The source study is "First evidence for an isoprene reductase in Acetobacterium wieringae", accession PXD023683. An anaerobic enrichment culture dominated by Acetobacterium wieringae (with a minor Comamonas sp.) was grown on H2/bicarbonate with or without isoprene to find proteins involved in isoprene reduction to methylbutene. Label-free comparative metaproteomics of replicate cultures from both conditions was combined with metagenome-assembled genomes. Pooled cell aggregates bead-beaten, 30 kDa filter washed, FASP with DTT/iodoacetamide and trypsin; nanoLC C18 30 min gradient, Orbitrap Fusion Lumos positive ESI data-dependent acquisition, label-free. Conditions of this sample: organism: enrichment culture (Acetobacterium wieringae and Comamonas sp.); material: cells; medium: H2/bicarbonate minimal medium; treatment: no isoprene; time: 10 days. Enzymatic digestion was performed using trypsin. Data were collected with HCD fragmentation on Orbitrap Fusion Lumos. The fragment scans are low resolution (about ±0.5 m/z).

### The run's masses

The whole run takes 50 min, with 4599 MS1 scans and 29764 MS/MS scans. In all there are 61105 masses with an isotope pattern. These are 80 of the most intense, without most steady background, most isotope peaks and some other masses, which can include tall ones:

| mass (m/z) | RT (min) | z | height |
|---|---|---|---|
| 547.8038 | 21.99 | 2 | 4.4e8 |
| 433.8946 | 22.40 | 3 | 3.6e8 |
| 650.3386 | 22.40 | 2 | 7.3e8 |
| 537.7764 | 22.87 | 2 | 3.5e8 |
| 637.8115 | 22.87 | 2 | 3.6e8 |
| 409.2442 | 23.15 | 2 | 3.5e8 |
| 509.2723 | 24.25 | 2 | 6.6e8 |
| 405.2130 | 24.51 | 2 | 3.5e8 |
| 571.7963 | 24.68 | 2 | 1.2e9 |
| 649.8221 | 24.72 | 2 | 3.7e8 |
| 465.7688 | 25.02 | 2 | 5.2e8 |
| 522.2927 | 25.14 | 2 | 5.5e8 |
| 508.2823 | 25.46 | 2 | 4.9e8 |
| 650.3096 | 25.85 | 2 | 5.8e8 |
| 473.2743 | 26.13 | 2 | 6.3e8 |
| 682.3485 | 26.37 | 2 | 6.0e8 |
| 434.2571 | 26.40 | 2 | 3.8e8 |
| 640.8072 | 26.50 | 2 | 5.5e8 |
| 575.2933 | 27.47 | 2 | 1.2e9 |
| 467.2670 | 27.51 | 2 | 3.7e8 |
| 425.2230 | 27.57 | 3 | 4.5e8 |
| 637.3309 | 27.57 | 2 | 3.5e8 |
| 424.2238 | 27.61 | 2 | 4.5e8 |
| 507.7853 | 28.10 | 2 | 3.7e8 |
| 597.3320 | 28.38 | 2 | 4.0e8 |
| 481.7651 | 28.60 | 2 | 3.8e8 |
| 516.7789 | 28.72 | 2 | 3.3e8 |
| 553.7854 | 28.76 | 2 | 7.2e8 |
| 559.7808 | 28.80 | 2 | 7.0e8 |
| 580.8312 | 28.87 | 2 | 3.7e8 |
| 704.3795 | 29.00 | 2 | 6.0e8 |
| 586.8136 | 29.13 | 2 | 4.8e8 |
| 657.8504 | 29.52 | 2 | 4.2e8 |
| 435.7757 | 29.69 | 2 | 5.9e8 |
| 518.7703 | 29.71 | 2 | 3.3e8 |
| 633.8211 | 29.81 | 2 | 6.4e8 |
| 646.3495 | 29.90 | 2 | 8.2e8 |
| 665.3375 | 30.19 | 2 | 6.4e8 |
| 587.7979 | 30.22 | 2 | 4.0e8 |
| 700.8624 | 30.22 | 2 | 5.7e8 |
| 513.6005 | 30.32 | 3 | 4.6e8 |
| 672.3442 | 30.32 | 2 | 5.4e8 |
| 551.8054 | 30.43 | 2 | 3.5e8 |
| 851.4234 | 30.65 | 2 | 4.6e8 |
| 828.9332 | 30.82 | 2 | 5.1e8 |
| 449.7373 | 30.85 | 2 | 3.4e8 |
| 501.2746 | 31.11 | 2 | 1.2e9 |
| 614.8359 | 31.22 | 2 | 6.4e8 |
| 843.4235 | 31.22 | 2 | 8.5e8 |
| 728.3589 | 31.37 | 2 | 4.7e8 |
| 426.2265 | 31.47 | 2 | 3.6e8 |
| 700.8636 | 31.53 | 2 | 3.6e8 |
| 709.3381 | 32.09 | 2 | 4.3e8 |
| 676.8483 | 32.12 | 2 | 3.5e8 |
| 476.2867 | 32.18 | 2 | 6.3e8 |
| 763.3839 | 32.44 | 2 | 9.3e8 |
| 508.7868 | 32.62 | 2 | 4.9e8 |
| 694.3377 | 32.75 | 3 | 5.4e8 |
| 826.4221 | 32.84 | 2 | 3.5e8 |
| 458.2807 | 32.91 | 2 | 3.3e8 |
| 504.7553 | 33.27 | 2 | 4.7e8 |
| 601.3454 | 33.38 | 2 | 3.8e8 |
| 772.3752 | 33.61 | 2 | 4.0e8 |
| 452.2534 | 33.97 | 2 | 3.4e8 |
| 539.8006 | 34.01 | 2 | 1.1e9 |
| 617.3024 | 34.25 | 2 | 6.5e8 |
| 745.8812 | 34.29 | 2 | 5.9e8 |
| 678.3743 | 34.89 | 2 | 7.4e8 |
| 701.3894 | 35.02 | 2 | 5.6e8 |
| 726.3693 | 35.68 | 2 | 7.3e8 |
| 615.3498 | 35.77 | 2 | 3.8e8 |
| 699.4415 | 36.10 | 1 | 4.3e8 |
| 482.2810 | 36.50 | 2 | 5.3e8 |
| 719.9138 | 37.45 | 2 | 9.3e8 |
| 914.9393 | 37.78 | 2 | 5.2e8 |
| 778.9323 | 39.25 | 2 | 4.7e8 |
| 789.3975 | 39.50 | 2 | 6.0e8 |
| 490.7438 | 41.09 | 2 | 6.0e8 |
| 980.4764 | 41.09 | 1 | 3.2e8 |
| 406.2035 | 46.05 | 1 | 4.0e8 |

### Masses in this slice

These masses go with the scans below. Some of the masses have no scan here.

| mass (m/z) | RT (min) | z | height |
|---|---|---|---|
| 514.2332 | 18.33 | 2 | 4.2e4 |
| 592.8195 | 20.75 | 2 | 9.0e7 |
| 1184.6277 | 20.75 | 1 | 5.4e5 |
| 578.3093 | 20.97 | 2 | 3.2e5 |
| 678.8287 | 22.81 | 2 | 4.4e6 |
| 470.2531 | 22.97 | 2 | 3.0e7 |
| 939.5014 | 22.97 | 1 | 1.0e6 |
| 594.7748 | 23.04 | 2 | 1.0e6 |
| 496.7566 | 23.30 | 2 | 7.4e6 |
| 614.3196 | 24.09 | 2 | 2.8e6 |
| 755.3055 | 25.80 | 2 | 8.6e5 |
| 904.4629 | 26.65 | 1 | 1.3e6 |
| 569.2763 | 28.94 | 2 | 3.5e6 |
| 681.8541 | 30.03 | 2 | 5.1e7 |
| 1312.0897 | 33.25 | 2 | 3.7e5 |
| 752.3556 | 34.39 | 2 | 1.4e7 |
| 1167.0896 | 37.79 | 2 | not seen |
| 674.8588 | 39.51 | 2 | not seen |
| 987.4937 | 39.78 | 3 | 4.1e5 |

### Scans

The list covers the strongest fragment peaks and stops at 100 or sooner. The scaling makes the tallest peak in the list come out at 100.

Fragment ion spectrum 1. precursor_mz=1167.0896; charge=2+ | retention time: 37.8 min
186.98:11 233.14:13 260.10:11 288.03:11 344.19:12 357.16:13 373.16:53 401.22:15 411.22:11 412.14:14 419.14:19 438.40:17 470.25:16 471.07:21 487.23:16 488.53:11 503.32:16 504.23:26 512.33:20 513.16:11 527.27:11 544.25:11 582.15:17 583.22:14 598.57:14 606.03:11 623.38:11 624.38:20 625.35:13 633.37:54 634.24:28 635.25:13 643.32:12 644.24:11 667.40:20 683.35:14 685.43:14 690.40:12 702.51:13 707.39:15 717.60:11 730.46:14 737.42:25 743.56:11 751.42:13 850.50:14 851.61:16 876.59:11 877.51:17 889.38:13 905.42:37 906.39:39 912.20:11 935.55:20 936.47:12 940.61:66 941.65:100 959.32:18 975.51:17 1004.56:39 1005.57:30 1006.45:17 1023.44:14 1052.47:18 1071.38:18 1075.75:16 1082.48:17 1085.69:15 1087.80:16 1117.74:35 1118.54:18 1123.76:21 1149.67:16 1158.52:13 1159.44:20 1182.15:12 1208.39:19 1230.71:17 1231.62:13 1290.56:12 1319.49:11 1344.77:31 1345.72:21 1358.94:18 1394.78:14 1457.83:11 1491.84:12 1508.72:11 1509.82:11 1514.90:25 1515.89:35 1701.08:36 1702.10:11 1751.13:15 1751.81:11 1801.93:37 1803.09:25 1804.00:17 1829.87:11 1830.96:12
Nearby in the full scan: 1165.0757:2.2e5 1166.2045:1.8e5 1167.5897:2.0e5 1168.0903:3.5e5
Peak labels: 633.37 [y5 or b6] | 373.16 [y3] | 1004.56 [y9] | 1801.93 [y17] | 905.42 [y8] | 1701.08 [y16] | 1117.74 [y10] | 1344.77 [y12] | 1005.57 [y9 isotope] | 504.23 [a5] | 1514.90 [y14] | 1803.09 [y17 isotope] | 1345.72 [y12 isotope] | 419.14 [b4] | 1118.54 [y10 isotope] | 1230.71 [y11] | 401.22 [b4-H2O] | 1085.69 [b11-H2O] | 233.14 [b2] | 1231.62 [y11 isotope] | 344.19 [b3-H2O] | 690.40 [b7] | 1457.83 [y13] | 1702.10 [y16 isotope] | 876.59 [b9]
First choice: MTEGITGEGLNIIVGSQPYPEK, confident

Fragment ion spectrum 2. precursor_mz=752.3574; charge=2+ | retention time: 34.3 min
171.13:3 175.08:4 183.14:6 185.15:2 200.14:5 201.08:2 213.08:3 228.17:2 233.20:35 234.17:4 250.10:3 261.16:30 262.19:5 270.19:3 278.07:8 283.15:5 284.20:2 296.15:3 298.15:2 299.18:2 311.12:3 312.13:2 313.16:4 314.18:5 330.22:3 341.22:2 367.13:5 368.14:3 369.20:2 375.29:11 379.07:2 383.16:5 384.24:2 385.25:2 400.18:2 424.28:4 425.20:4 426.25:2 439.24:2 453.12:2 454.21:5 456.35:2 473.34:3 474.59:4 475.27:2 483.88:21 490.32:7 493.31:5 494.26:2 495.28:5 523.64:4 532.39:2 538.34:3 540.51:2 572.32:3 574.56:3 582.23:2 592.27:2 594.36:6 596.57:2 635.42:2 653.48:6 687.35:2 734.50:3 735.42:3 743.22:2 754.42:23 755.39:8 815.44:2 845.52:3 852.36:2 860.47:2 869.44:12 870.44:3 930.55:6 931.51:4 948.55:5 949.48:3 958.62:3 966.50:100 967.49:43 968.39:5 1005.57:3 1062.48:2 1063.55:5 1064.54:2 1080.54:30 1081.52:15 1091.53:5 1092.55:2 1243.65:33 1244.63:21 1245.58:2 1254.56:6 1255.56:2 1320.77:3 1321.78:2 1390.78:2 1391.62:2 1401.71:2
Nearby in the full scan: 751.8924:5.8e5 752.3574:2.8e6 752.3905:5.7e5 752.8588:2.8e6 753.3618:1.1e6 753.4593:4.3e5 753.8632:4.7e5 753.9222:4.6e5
Peak labels: 966.50 [y8] | 967.49 [y8 isotope] | 233.20 [a2] | 1243.65 [y10] | 1080.54 [y9] | 261.16 [b2] | 754.42 [y6] | 483.88 [y8++] | 1244.63 [y10 isotope] | 1081.52 [y9 isotope] | 869.44 [y7] | 375.29 [y3] | 755.39 [y6 isotope] | 490.32 [y4] | 653.48 [y5] | 1063.55 [y9-NH3] | 262.19 [y2] | 948.55 [y8-H2O] | 424.28 [b3] | 175.08 [y1] | 870.44 [y7 isotope] | 538.34 [b4] | 473.34 [y4-NH3] | 1064.54 [y9-NH3 isotope] | 1062.48 [y9-H2O]
First choice: LFYNPDTYDLSR, confident

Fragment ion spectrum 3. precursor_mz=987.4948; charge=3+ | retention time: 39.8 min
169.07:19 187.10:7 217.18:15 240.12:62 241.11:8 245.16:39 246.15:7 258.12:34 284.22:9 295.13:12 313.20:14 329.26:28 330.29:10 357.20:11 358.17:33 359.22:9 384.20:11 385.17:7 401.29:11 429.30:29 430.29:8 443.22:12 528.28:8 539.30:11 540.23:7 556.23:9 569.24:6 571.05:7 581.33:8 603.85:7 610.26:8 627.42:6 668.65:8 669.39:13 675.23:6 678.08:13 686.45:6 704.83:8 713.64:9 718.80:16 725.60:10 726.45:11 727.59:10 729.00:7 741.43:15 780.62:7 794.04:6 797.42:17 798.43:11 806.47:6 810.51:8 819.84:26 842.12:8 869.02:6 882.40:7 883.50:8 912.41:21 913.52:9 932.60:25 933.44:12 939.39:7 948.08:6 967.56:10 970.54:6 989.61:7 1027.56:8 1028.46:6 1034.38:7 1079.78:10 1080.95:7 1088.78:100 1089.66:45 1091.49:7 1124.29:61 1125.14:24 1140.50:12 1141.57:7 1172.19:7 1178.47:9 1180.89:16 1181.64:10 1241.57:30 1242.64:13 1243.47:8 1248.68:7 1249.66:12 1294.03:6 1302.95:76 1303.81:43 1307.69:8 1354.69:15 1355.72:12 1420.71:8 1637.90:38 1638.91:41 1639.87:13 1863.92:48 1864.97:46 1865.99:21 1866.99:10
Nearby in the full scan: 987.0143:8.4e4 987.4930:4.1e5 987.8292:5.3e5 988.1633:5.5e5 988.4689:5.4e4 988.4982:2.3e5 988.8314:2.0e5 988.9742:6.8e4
Peak labels: 1088.78 [y18++] | 1302.95 [y22++] | 240.12 [b3-H2O] | 1124.29 [y19++] | 1863.92 [y15] | 1864.97 [y15 isotope] | 1638.91 [y13 isotope] | 1637.90 [y13] | 258.12 [b3] | 1241.57 [y10] | 329.26 [a4] | 819.84 [y13++] | 932.60 [y15++] | 912.41 [y7] | 169.07 [b2-H2O] | 797.42 [y6] | 1180.89 [y20++] | 1354.69 [y11] | 678.08 [y11++] | 1242.64 [y10 isotope] | 1140.50 [y9] | 1355.72 [y11 isotope] | 357.20 [b4] | 798.43 [y6 isotope] | 967.56 [b18++] | 913.52 [y7 isotope] | 1027.56 [y8] | 581.33 [y4] | 1420.71 [b14] | 810.51 [y13-H2O++] | 882.40 [b9] | 1141.57 [y9 isotope] | 187.10 [b2] | 686.45 [a7] | 869.02 [y22+++] | 1028.46 [y8 isotope]
First choice: VSAVPFIAPSQPEPWITLDDSERDKY, confident

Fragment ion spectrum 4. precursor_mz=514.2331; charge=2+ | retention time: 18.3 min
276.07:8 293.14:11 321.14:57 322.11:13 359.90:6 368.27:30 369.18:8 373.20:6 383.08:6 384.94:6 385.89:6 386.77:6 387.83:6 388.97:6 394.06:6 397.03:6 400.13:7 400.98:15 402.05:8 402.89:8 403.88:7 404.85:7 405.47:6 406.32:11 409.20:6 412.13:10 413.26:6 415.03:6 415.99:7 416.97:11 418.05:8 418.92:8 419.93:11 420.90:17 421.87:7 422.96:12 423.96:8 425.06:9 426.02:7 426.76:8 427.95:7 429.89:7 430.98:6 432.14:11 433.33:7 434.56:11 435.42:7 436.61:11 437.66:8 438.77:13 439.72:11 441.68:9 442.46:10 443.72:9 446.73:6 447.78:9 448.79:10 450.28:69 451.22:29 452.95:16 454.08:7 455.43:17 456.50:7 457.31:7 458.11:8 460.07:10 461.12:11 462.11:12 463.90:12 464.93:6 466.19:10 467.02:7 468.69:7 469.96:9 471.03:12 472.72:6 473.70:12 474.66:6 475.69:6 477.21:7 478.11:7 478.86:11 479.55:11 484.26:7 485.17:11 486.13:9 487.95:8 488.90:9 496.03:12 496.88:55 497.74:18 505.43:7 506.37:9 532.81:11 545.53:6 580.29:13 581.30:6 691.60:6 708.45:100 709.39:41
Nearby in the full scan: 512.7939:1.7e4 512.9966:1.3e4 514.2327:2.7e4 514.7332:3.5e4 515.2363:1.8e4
Peak labels: none made
First choice: not identified

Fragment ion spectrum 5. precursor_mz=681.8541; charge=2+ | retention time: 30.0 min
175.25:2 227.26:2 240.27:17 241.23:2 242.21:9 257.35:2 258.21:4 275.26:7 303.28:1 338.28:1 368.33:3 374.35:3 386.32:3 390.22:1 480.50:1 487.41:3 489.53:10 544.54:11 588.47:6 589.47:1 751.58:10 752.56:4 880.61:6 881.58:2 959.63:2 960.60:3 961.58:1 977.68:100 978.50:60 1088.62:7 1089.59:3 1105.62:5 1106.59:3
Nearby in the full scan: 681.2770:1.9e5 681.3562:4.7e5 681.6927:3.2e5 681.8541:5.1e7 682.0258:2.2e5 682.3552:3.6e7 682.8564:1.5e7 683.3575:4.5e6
Peak labels: 977.68 [y8] | 978.50 [y8 isotope] | 240.27 [b3-H2O] | 544.54 [y9-H2O++] | 751.58 [y6] | 489.53 [y8++] | 1088.62 [y9-NH3] | 588.47 [y5] | 880.61 [y7] | 1105.62 [y9] | 258.21 [b3] | 752.56 [y6 isotope] | 1089.59 [y9-NH3 isotope] | 374.35 [y3] | 368.33 [b4-H2O] | 487.41 [y4] | 960.60 [y8-NH3] | 1106.59 [y9 isotope] | 386.32 [b4] | 881.58 [y7 isotope] | 175.25 [y1] | 959.63 [y8-H2O] | 589.47 [y5 isotope] | 303.28 [y2]
First choice: GSLQPEYTLAQR, confident

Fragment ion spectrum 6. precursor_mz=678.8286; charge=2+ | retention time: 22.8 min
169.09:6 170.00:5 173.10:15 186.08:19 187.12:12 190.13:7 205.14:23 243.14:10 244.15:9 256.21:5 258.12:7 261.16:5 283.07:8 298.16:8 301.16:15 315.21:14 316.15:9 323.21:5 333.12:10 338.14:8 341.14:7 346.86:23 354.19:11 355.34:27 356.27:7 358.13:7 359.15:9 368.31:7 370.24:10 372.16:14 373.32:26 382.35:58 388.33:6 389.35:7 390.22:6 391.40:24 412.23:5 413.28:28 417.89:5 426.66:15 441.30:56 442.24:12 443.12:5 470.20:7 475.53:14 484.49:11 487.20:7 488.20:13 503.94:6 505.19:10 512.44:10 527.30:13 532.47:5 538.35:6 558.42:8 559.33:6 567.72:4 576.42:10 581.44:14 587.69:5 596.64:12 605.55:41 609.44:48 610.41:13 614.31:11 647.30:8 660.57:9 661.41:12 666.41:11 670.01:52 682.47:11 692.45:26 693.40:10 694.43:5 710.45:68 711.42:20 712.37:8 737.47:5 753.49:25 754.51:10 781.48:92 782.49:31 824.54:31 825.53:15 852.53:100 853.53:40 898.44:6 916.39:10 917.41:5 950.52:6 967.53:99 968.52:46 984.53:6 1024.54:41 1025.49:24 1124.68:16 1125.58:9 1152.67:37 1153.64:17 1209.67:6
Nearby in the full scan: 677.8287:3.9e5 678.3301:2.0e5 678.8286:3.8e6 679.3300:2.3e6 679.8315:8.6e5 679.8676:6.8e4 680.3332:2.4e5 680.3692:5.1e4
Peak labels: 852.53 [b9] | 967.53 [b10] | 781.48 [b8] | 710.45 [b7] | 441.30 [b4] | 670.01 [p-H2O++] | 609.44 [b6] | 968.52 [b10 isotope] | 1024.54 [b11] | 605.55 [b13++] | 853.53 [b9 isotope] | 1152.67 [b12] | 782.49 [b8 isotope] | 413.28 [a4] | 692.45 [b7-H2O] | 753.49 [a8] | 1025.49 [b11 isotope] | 391.40 [b8++] | 205.14 [y2] | 711.42 [b7 isotope] | 1153.64 [b12 isotope] | 372.16 [y4-H2O] | 581.44 [a6] | 315.21 [y3-H2O] | 488.20 [y5-NH3] | 610.41 [b6 isotope] | 442.24 [b4 isotope] | 682.47 [a7] | 484.49 [b10++] | 370.24 [b3] | 576.42 [y6] | 916.39 [y10] | 505.19 [y5] | 333.12 [y3] | 647.30 [y7] | 487.20 [y5-H2O] | 950.52 [b10-NH3] | 538.35 [b5] | 898.44 [y10-H2O] | 1209.67 [b13] | 390.22 [y4] | 917.41 [y10 isotope] | 256.21 [b2]
First choice: RVNAPATAADGQGE, confident

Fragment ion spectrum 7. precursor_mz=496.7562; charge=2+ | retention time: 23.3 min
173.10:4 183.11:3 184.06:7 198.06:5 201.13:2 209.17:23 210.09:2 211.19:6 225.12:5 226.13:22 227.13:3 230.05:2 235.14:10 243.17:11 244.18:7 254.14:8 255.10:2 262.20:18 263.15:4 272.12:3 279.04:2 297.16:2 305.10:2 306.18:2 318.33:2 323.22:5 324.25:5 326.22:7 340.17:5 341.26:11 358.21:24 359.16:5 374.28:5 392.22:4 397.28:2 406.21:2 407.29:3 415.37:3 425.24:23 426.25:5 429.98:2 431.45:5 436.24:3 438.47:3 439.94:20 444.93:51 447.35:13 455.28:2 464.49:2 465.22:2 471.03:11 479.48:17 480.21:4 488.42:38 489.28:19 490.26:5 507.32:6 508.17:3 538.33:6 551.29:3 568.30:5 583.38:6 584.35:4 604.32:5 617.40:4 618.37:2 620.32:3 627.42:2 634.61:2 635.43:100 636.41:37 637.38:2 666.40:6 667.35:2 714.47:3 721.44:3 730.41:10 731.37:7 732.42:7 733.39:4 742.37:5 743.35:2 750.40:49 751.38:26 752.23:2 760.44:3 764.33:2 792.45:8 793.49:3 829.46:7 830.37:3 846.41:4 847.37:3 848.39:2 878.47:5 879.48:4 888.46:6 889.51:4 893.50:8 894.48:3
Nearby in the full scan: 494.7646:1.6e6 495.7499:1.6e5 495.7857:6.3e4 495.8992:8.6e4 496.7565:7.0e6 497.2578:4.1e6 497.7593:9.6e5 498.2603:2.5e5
Peak labels: 635.43 [y5] | 750.40 [y6] | 636.41 [y5 isotope] | 751.38 [y6 isotope] | 358.21 [b3] | 425.24 [y3] | 226.13 [b2-NH3] | 439.94 [y7++] | 262.20 [y2] | 243.17 [b2] | 341.26 [b3-NH3] | 538.33 [y4] | 359.16 [b3 isotope] | 340.17 [b3-H2O] | 426.25 [y3 isotope] | 878.47 [y7] | 568.30 [b5] | 225.12 [b2-H2O] | 617.40 [y5-H2O] | 846.41 [b7] | 551.29 [b5-NH3] | 847.37 [b7 isotope] | 455.28 [b4]
First choice: NKDPLYDK, confident

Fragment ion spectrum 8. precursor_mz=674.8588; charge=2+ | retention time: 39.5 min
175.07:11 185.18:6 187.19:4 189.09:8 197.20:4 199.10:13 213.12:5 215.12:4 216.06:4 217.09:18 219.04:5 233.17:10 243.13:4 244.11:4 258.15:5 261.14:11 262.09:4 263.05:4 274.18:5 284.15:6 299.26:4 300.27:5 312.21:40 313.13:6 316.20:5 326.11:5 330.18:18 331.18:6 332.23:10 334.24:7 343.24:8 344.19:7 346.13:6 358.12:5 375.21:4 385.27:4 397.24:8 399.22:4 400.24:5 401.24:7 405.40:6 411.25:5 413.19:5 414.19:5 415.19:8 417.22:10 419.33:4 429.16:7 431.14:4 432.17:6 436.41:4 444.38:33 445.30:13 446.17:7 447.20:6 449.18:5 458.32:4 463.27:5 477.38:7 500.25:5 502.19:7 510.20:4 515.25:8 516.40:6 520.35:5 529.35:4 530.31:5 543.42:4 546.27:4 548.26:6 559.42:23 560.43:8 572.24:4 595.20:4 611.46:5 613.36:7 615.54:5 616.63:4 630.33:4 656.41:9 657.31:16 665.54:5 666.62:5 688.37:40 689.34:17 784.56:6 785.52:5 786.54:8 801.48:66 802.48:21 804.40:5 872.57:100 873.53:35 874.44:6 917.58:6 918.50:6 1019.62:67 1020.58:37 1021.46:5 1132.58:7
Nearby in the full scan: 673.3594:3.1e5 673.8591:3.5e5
Peak labels: 872.57 [y8] | 1019.62 [y9] | 801.48 [y7] | 312.21 [b3-H2O] | 688.37 [y6] | 1020.58 [y9 isotope] | 873.53 [y8 isotope] | 444.38 [y4] | 559.42 [y5] | 802.48 [y7 isotope] | 217.09 [b2] | 330.18 [b3] | 689.34 [y6 isotope] | 445.30 [y4 isotope] | 199.10 [b2-H2O] | 175.07 [y1] | 560.43 [y5 isotope] | 189.09 [a2] | 1132.58 [y10] | 477.38 [b4] | 548.26 [b5] | 520.35 [a5] | 274.18 [y2] | 530.31 [b5-H2O] | 449.18 [a4]
First choice: DTLFALEDGIVR, confident

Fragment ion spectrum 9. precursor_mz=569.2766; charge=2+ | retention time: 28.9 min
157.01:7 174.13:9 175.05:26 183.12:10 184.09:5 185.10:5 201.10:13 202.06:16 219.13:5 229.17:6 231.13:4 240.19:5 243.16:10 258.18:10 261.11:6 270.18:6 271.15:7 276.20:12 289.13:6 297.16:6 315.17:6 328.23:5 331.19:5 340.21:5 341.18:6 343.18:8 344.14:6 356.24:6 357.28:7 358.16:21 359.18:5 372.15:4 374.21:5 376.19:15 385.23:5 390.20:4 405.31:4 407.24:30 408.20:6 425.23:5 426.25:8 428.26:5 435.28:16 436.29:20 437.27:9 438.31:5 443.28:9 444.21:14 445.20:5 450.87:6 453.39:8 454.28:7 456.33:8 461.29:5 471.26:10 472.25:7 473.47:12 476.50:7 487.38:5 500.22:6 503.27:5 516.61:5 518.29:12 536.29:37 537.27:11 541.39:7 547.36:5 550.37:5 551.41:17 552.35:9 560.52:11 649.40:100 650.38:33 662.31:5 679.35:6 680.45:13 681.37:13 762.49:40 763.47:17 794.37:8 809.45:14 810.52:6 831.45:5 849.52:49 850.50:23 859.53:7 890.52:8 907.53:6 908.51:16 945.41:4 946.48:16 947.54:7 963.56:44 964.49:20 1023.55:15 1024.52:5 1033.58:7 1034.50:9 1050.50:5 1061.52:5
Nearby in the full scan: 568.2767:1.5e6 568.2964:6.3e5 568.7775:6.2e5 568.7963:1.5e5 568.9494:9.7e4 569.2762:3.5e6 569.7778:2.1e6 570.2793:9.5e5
Peak labels: 649.40 [y5] | 849.52 [y7] | 963.56 [y8] | 762.49 [y6] | 536.29 [y4] | 650.38 [y5 isotope] | 407.24 [y3] | 175.05 [b2] | 850.50 [y7 isotope] | 358.16 [b4-H2O] | 964.49 [y8 isotope] | 763.47 [y6 isotope] | 946.48 [y8-NH3] | 376.19 [b4] | 276.20 [y2] | 518.29 [y4-H2O] | 537.27 [y4 isotope] | 560.52 [p-H2O++] | 258.18 [y2-H2O] | 471.26 [b5-H2O] | 1033.58 [y9-NH3] | 271.15 [b3-H2O] | 947.54 [y8-NH3 isotope] | 408.20 [y3 isotope] | 289.13 [b3] | 261.11 [a3] | 831.45 [y7-H2O] | 461.29 [a5] | 1050.50 [y9] | 390.20 [y3-NH3]
First choice: SSNSIIEMEK, confident

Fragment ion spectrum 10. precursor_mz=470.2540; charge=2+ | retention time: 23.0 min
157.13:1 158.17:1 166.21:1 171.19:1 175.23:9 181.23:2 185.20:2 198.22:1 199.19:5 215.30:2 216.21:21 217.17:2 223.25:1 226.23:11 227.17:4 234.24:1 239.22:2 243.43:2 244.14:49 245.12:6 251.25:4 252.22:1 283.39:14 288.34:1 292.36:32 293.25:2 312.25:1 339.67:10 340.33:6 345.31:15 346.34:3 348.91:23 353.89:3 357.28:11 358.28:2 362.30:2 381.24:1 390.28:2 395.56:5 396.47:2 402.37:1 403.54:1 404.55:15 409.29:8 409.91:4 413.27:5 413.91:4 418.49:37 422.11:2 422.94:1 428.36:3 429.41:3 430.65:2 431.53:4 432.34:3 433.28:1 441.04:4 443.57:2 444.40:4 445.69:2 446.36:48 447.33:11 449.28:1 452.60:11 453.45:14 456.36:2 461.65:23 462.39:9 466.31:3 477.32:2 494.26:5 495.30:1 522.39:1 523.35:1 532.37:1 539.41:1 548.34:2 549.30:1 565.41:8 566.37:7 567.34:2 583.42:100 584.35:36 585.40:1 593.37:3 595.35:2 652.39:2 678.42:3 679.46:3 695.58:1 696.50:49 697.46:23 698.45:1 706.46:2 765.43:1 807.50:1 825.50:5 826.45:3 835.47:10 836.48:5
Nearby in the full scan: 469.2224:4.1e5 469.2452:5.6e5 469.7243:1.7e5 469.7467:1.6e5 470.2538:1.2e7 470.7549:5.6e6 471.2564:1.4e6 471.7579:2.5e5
Peak labels: 583.42 [y5] | 244.14 [b2] | 696.50 [y6] | 446.36 [y4] | 584.35 [y5 isotope] | 292.36 [y5++] | 461.65 [p-H2O++] | 348.91 [y6++] | 697.46 [y6 isotope] | 216.21 [a2] | 345.31 [y3] | 404.55 [y7-H2O++] | 283.39 [y5-H2O++] | 447.33 [y4 isotope] | 226.23 [b2-H2O] | 357.28 [b3] | 175.23 [y1] | 565.41 [y5-H2O] | 340.33 [b3-NH3] | 825.50 [y7] | 413.27 [y7++] | 494.26 [b4] | 429.41 [y4-NH3] | 678.42 [y6-H2O] | 466.31 [a4] | 428.36 [y4-H2O] | 826.45 [y7 isotope] | 358.28 [b3 isotope] | 595.35 [b5] | 495.30 [b4 isotope]
First choice: NEIHTGIR, confident

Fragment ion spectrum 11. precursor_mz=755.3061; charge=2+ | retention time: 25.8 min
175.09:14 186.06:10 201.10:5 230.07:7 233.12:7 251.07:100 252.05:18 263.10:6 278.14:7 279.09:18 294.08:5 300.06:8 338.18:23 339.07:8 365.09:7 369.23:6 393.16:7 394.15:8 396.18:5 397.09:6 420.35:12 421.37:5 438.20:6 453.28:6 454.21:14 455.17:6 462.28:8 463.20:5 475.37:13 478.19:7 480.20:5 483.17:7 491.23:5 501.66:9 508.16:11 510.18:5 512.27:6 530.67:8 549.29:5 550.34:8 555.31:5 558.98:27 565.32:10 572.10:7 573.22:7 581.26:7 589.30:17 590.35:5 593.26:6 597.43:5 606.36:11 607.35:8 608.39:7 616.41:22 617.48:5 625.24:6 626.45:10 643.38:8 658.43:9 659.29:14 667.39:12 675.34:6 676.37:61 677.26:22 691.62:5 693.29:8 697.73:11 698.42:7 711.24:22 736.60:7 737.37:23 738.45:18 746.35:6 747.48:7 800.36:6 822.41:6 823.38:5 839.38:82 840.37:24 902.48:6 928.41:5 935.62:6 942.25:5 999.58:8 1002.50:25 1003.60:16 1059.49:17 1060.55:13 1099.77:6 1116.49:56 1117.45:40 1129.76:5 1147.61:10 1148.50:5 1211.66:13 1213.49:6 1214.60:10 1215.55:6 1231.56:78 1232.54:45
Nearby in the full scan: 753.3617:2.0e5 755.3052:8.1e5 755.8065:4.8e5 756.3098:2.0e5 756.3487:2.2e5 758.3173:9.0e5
Peak labels: 251.07 [a2] | 839.38 [y6] | 1231.56 [y10] | 676.37 [y5] | 1116.49 [y9] | 1232.54 [y10 isotope] | 1117.45 [y9 isotope] | 558.98 [y9++] | 1002.50 [y7] | 840.37 [y6 isotope] | 338.18 [y2] | 677.26 [y5 isotope] | 616.41 [y10++] | 279.09 [b2] | 1059.49 [y8] | 589.30 [y4] | 1003.60 [y7 isotope] | 175.09 [y1] | 659.29 [y5-NH3] | 1060.55 [y8 isotope] | 475.37 [y3] | 420.35 [y6++] | 697.73 [y11++] | 508.16 [b5] | 501.66 [y7++] | 394.15 [b3] | 746.35 [p-H2O++] | 1213.49 [y10-H2O] | 822.41 [y6-NH3] | 590.35 [y4 isotope] | 480.20 [a5]
First choice: DYDGGYYSNHYR, confident

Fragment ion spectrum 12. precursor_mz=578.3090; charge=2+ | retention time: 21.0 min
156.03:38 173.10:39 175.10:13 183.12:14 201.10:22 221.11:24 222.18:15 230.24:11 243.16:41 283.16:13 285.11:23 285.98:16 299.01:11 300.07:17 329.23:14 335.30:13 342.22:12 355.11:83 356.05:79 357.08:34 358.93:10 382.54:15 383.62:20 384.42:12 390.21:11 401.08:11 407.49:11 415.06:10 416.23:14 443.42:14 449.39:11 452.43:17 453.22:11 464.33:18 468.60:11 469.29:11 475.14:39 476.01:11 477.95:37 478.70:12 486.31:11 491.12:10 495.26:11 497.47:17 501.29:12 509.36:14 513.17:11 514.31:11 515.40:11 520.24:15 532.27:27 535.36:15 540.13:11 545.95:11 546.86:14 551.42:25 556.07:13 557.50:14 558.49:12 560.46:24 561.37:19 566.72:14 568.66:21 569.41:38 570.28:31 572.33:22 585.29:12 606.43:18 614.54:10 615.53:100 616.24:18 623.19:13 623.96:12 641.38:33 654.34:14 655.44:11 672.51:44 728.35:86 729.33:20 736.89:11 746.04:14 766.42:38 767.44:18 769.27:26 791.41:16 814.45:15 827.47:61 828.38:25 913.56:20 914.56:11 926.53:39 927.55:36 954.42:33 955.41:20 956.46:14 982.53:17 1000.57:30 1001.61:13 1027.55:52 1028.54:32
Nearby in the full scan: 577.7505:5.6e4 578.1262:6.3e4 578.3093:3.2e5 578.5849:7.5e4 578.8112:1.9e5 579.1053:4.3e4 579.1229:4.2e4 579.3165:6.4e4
Peak labels: 728.35 [y7] | 827.47 [y8] | 1027.55 [y10] | 243.16 [y2] | 926.53 [y9] | 156.03 [y1] | 569.41 [p-H2O++] | 641.38 [y6] | 1028.54 [y10 isotope] | 1000.57 [b10] | 828.38 [y8 isotope] | 572.33 [b6] | 913.56 [b9] | 729.33 [y7 isotope] | 982.53 [b10-H2O] | 814.45 [b8] | 329.23 [b3] | 1001.61 [b10 isotope] | 342.22 [y3] | 514.31 [y10++] | 914.56 [b9 isotope] | 230.24 [b2]
First choice: KTVVSGNQVSH, confident

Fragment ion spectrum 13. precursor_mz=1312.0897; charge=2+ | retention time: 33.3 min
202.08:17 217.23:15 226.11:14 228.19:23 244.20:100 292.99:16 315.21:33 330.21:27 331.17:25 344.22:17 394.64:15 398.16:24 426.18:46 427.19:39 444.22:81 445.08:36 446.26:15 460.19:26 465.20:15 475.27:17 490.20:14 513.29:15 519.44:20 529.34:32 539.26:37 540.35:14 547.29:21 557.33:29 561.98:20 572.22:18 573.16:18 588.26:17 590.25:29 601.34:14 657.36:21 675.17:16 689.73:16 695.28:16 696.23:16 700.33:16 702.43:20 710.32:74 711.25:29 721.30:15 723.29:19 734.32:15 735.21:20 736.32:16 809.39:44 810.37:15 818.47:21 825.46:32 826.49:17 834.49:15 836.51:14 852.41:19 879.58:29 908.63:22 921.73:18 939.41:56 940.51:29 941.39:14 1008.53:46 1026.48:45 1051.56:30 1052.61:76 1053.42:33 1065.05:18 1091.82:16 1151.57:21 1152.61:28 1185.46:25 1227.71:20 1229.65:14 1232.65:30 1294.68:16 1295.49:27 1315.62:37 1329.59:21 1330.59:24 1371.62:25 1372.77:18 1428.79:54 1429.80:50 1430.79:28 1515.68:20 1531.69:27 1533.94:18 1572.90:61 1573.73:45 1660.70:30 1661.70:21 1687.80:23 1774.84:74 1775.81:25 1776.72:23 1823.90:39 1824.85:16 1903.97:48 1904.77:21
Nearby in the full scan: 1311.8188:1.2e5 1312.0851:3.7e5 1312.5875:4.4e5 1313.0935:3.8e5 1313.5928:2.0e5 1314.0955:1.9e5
Peak labels: 244.20 [y2] | 444.22 [b4] | 1052.61 [y9] | 1774.84 [y17] | 710.32 [y6] | 1572.90 [y15] | 939.41 [y8] | 1428.79 [y13] | 1429.80 [y13 isotope] | 1903.97 [y18] | 426.18 [b4-H2O] | 1573.73 [y15 isotope] | 539.26 [b5-H2O] | 1053.42 [y9 isotope] | 315.21 [b3] | 529.34 [a5 or y5-H2O] | 825.46 [y7] | 1051.56 [b9] | 557.33 [b5] | 711.25 [y6 isotope] | 940.51 [y8 isotope] | 460.19 [y4] | 1371.62 [y12] | 1775.81 [y17 isotope] | 1687.80 [y16] | 228.19 [b2] | 908.63 [a8] | 1151.57 [y10] | 547.29 [y5] | 702.43 [b6-H2O] | 1515.68 [y14] | 1372.77 [y12 isotope] | 826.49 [y7 isotope]
First choice: LNSEIYESDGSGGYVLNDYSTDPK, confident

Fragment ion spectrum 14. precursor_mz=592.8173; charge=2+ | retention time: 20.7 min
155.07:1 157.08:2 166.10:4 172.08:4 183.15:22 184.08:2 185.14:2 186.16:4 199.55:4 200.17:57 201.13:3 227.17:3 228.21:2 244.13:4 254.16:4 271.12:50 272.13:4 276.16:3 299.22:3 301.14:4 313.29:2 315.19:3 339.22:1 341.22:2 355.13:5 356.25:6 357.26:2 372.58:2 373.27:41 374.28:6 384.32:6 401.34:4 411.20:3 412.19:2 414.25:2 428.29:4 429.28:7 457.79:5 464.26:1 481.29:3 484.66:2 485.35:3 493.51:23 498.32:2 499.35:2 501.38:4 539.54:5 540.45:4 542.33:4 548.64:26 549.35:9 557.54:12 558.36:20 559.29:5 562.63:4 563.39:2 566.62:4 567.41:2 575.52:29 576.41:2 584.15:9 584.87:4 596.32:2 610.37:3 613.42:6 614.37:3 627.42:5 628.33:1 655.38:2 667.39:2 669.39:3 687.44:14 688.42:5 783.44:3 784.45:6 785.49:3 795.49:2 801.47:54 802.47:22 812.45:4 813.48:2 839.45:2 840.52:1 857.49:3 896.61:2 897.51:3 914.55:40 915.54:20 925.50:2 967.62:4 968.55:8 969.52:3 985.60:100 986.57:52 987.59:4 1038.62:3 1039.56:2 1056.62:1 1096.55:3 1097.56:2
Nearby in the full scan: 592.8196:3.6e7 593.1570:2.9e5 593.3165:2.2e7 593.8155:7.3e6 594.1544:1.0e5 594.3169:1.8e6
Peak labels: 985.60 [y9] | 200.17 [b2] | 801.47 [y7] | 986.57 [y9 isotope] | 271.12 [b3] | 373.27 [y3] | 914.55 [y8] | 548.64 [y10-H2O++] | 493.51 [y9++] | 183.15 [b2-NH3] | 802.47 [y7 isotope] | 915.54 [y8 isotope] | 558.36 [y5] | 687.44 [y6] | 557.54 [y10++] | 584.15 [p-H2O++] | 968.55 [y9-NH3] | 384.32 [b4] | 374.28 [y3 isotope] | 559.29 [y5 isotope] | 688.42 [y6 isotope] | 627.42 [b6] | 967.62 [y9-H2O] | 812.45 [b8] | 501.38 [y4] | 254.16 [b3-NH3] | 172.08 [a2] | 969.52 [y9-NH3 isotope] | 669.39 [y6-H2O] | 481.29 [b5-NH3] | 897.51 [y8-NH3] | 276.16 [y2] | 783.44 [y7-H2O] | 610.37 [b6-NH3] | 1038.62 [b10] | 813.48 [b8 isotope] | 1039.56 [b10 isotope] | 498.32 [b5] | 628.33 [b6 isotope]
First choice: AQALNEGKPEK, confident

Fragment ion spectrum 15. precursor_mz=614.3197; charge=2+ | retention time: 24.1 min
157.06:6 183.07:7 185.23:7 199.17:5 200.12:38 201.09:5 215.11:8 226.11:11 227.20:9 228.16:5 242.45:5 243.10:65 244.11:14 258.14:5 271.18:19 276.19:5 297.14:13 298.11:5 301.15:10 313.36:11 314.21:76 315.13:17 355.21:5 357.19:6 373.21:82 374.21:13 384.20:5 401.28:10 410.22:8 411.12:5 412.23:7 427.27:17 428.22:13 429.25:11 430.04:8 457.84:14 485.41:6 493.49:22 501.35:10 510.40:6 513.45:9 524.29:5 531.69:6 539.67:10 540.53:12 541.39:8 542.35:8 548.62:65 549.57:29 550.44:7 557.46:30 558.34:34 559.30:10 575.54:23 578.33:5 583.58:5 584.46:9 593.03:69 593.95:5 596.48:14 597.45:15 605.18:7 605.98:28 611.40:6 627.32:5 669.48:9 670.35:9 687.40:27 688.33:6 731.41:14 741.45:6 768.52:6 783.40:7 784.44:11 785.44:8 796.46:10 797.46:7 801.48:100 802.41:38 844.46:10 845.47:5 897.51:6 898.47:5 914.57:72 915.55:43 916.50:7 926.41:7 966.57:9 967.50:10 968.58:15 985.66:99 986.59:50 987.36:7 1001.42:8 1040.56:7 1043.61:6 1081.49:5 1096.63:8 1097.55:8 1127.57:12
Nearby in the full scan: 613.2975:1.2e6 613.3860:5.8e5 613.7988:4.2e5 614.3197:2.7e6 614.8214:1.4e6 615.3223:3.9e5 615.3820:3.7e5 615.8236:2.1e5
Relative to scan 14, the neutral mass is about 43.00 Da heavier. Shared peaks include that scan's y4, y5, y6, y7, y8, y9, y9++ and y10++. Moved by the same mass: scan 14's b2 to 243.10, b3 to 314.21, b4 to 427.27, b6 to 670.35, b10 to 1081.49.
Peak labels: 801.48 [y7] | 985.66 [y9] | 373.21 [y3] | 314.21 [b3] | 914.57 [y8] | 243.10 [b2] | 986.59 [y9 isotope] | 915.55 [y8 isotope] | 802.41 [y7 isotope] | 558.34 [y5] | 557.46 [y10++] | 687.40 [y6] | 493.49 [y9++] | 427.27 [b4] | 968.58 [y9-NH3] | 457.84 [y8++] | 297.14 [b3-NH3] | 374.21 [y3 isotope] | 784.44 [y7-NH3] | 226.11 [b2-NH3] | 501.35 [y4] | 401.28 [y7++] | 559.30 [y5 isotope] | 670.35 [b6] | 1096.63 [y10-NH3] | 410.22 [b4-NH3] | 215.11 [a2] | 783.40 [y7-H2O] | 897.51 [y8-NH3] | 688.33 [y6 isotope] | 355.21 [y3-H2O] | 1081.49 [b10] | 258.14 [y2-H2O] | 276.19 [y2] | 524.29 [b5-NH3]
First choice: (carb)-AQALNEGKPEK, fairly confident

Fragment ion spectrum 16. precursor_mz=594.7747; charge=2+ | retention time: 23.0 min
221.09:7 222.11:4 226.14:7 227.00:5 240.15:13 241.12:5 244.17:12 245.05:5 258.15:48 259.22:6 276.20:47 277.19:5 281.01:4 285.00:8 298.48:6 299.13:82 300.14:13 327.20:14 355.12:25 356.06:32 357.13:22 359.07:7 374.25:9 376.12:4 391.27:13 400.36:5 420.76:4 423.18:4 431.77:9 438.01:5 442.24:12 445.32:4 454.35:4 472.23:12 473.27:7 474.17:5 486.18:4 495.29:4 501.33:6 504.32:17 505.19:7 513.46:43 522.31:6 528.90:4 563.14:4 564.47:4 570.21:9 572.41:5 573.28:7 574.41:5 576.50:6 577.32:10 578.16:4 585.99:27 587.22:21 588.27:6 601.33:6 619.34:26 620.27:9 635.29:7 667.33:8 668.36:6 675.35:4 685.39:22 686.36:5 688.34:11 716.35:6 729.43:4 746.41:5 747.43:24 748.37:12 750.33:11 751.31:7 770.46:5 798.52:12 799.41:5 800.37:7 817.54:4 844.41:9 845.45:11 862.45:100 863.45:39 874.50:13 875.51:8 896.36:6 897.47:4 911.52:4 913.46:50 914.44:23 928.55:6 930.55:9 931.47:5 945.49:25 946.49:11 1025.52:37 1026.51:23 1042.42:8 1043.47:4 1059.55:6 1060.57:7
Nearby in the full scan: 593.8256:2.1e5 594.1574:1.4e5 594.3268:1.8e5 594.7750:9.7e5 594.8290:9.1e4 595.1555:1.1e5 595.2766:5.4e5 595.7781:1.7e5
Peak labels: 862.45 [y7] | 299.13 [a2] | 913.46 [b7] | 258.15 [y2-H2O] | 276.20 [y2] | 513.46 [y8++] | 863.45 [y7 isotope] | 1025.52 [y8] | 585.99 [p-H2O++] | 619.34 [y5] | 747.43 [y6] | 914.44 [b7 isotope] | 1026.51 [y8 isotope] | 685.39 [b5] | 504.32 [y4] | 327.20 [b2] | 391.27 [y3] | 442.24 [b3] | 748.37 [y6 isotope] | 798.52 [b6] | 845.45 [y7-NH3] | 374.25 [y3-NH3 or y6++] | 570.21 [b4] | 620.27 [y5 isotope] | 431.77 [y7++] | 844.41 [y7-H2O] | 667.33 [b5-H2O] | 1042.42 [b8] | 505.19 [y4 isotope] | 896.36 [b7-NH3] | 601.33 [y5-H2O] | 686.36 [b5 isotope] | 770.46 [a6] | 799.41 [b6 isotope] | 1043.47 [b8 isotope] | 729.43 [y6-H2O] | 897.47 [b7-NH3 isotope]
First choice: YYDKDIDEK, confident

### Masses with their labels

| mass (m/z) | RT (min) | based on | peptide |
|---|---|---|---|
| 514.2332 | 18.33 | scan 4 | unknown |
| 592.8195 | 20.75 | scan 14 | AQALNEGKPEK |
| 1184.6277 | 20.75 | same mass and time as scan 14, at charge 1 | AQALNEGKPEK |
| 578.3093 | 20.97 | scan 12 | KTVVSGNQVSH |
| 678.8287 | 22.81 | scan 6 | RVNAPATAADGQGE |
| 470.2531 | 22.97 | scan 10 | NEIHTGIR |
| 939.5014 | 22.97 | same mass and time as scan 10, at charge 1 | NEIHTGIR |
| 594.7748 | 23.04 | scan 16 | YYDKDIDEK |
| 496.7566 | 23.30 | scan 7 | NKDPLYDK |
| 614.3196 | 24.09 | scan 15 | (carb)-AQALNEGKPEK |
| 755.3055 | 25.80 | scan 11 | DYDGGYYSNHYR |
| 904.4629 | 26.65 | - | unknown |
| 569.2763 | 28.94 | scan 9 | SSNSIIEMEK |
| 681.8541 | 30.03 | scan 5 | GSLQPEYTLAQR |
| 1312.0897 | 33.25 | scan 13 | LNSEIYESDGSGGYVLNDYSTDPK |
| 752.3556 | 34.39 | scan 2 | LFYNPDTYDLSR |
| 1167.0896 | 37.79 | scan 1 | MTEGITGEGLNIIVGSQPYPEK |
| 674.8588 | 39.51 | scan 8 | DTLFALEDGIVR |
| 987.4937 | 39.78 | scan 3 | VSAVPFIAPSQPEPWITLDDSERDKY |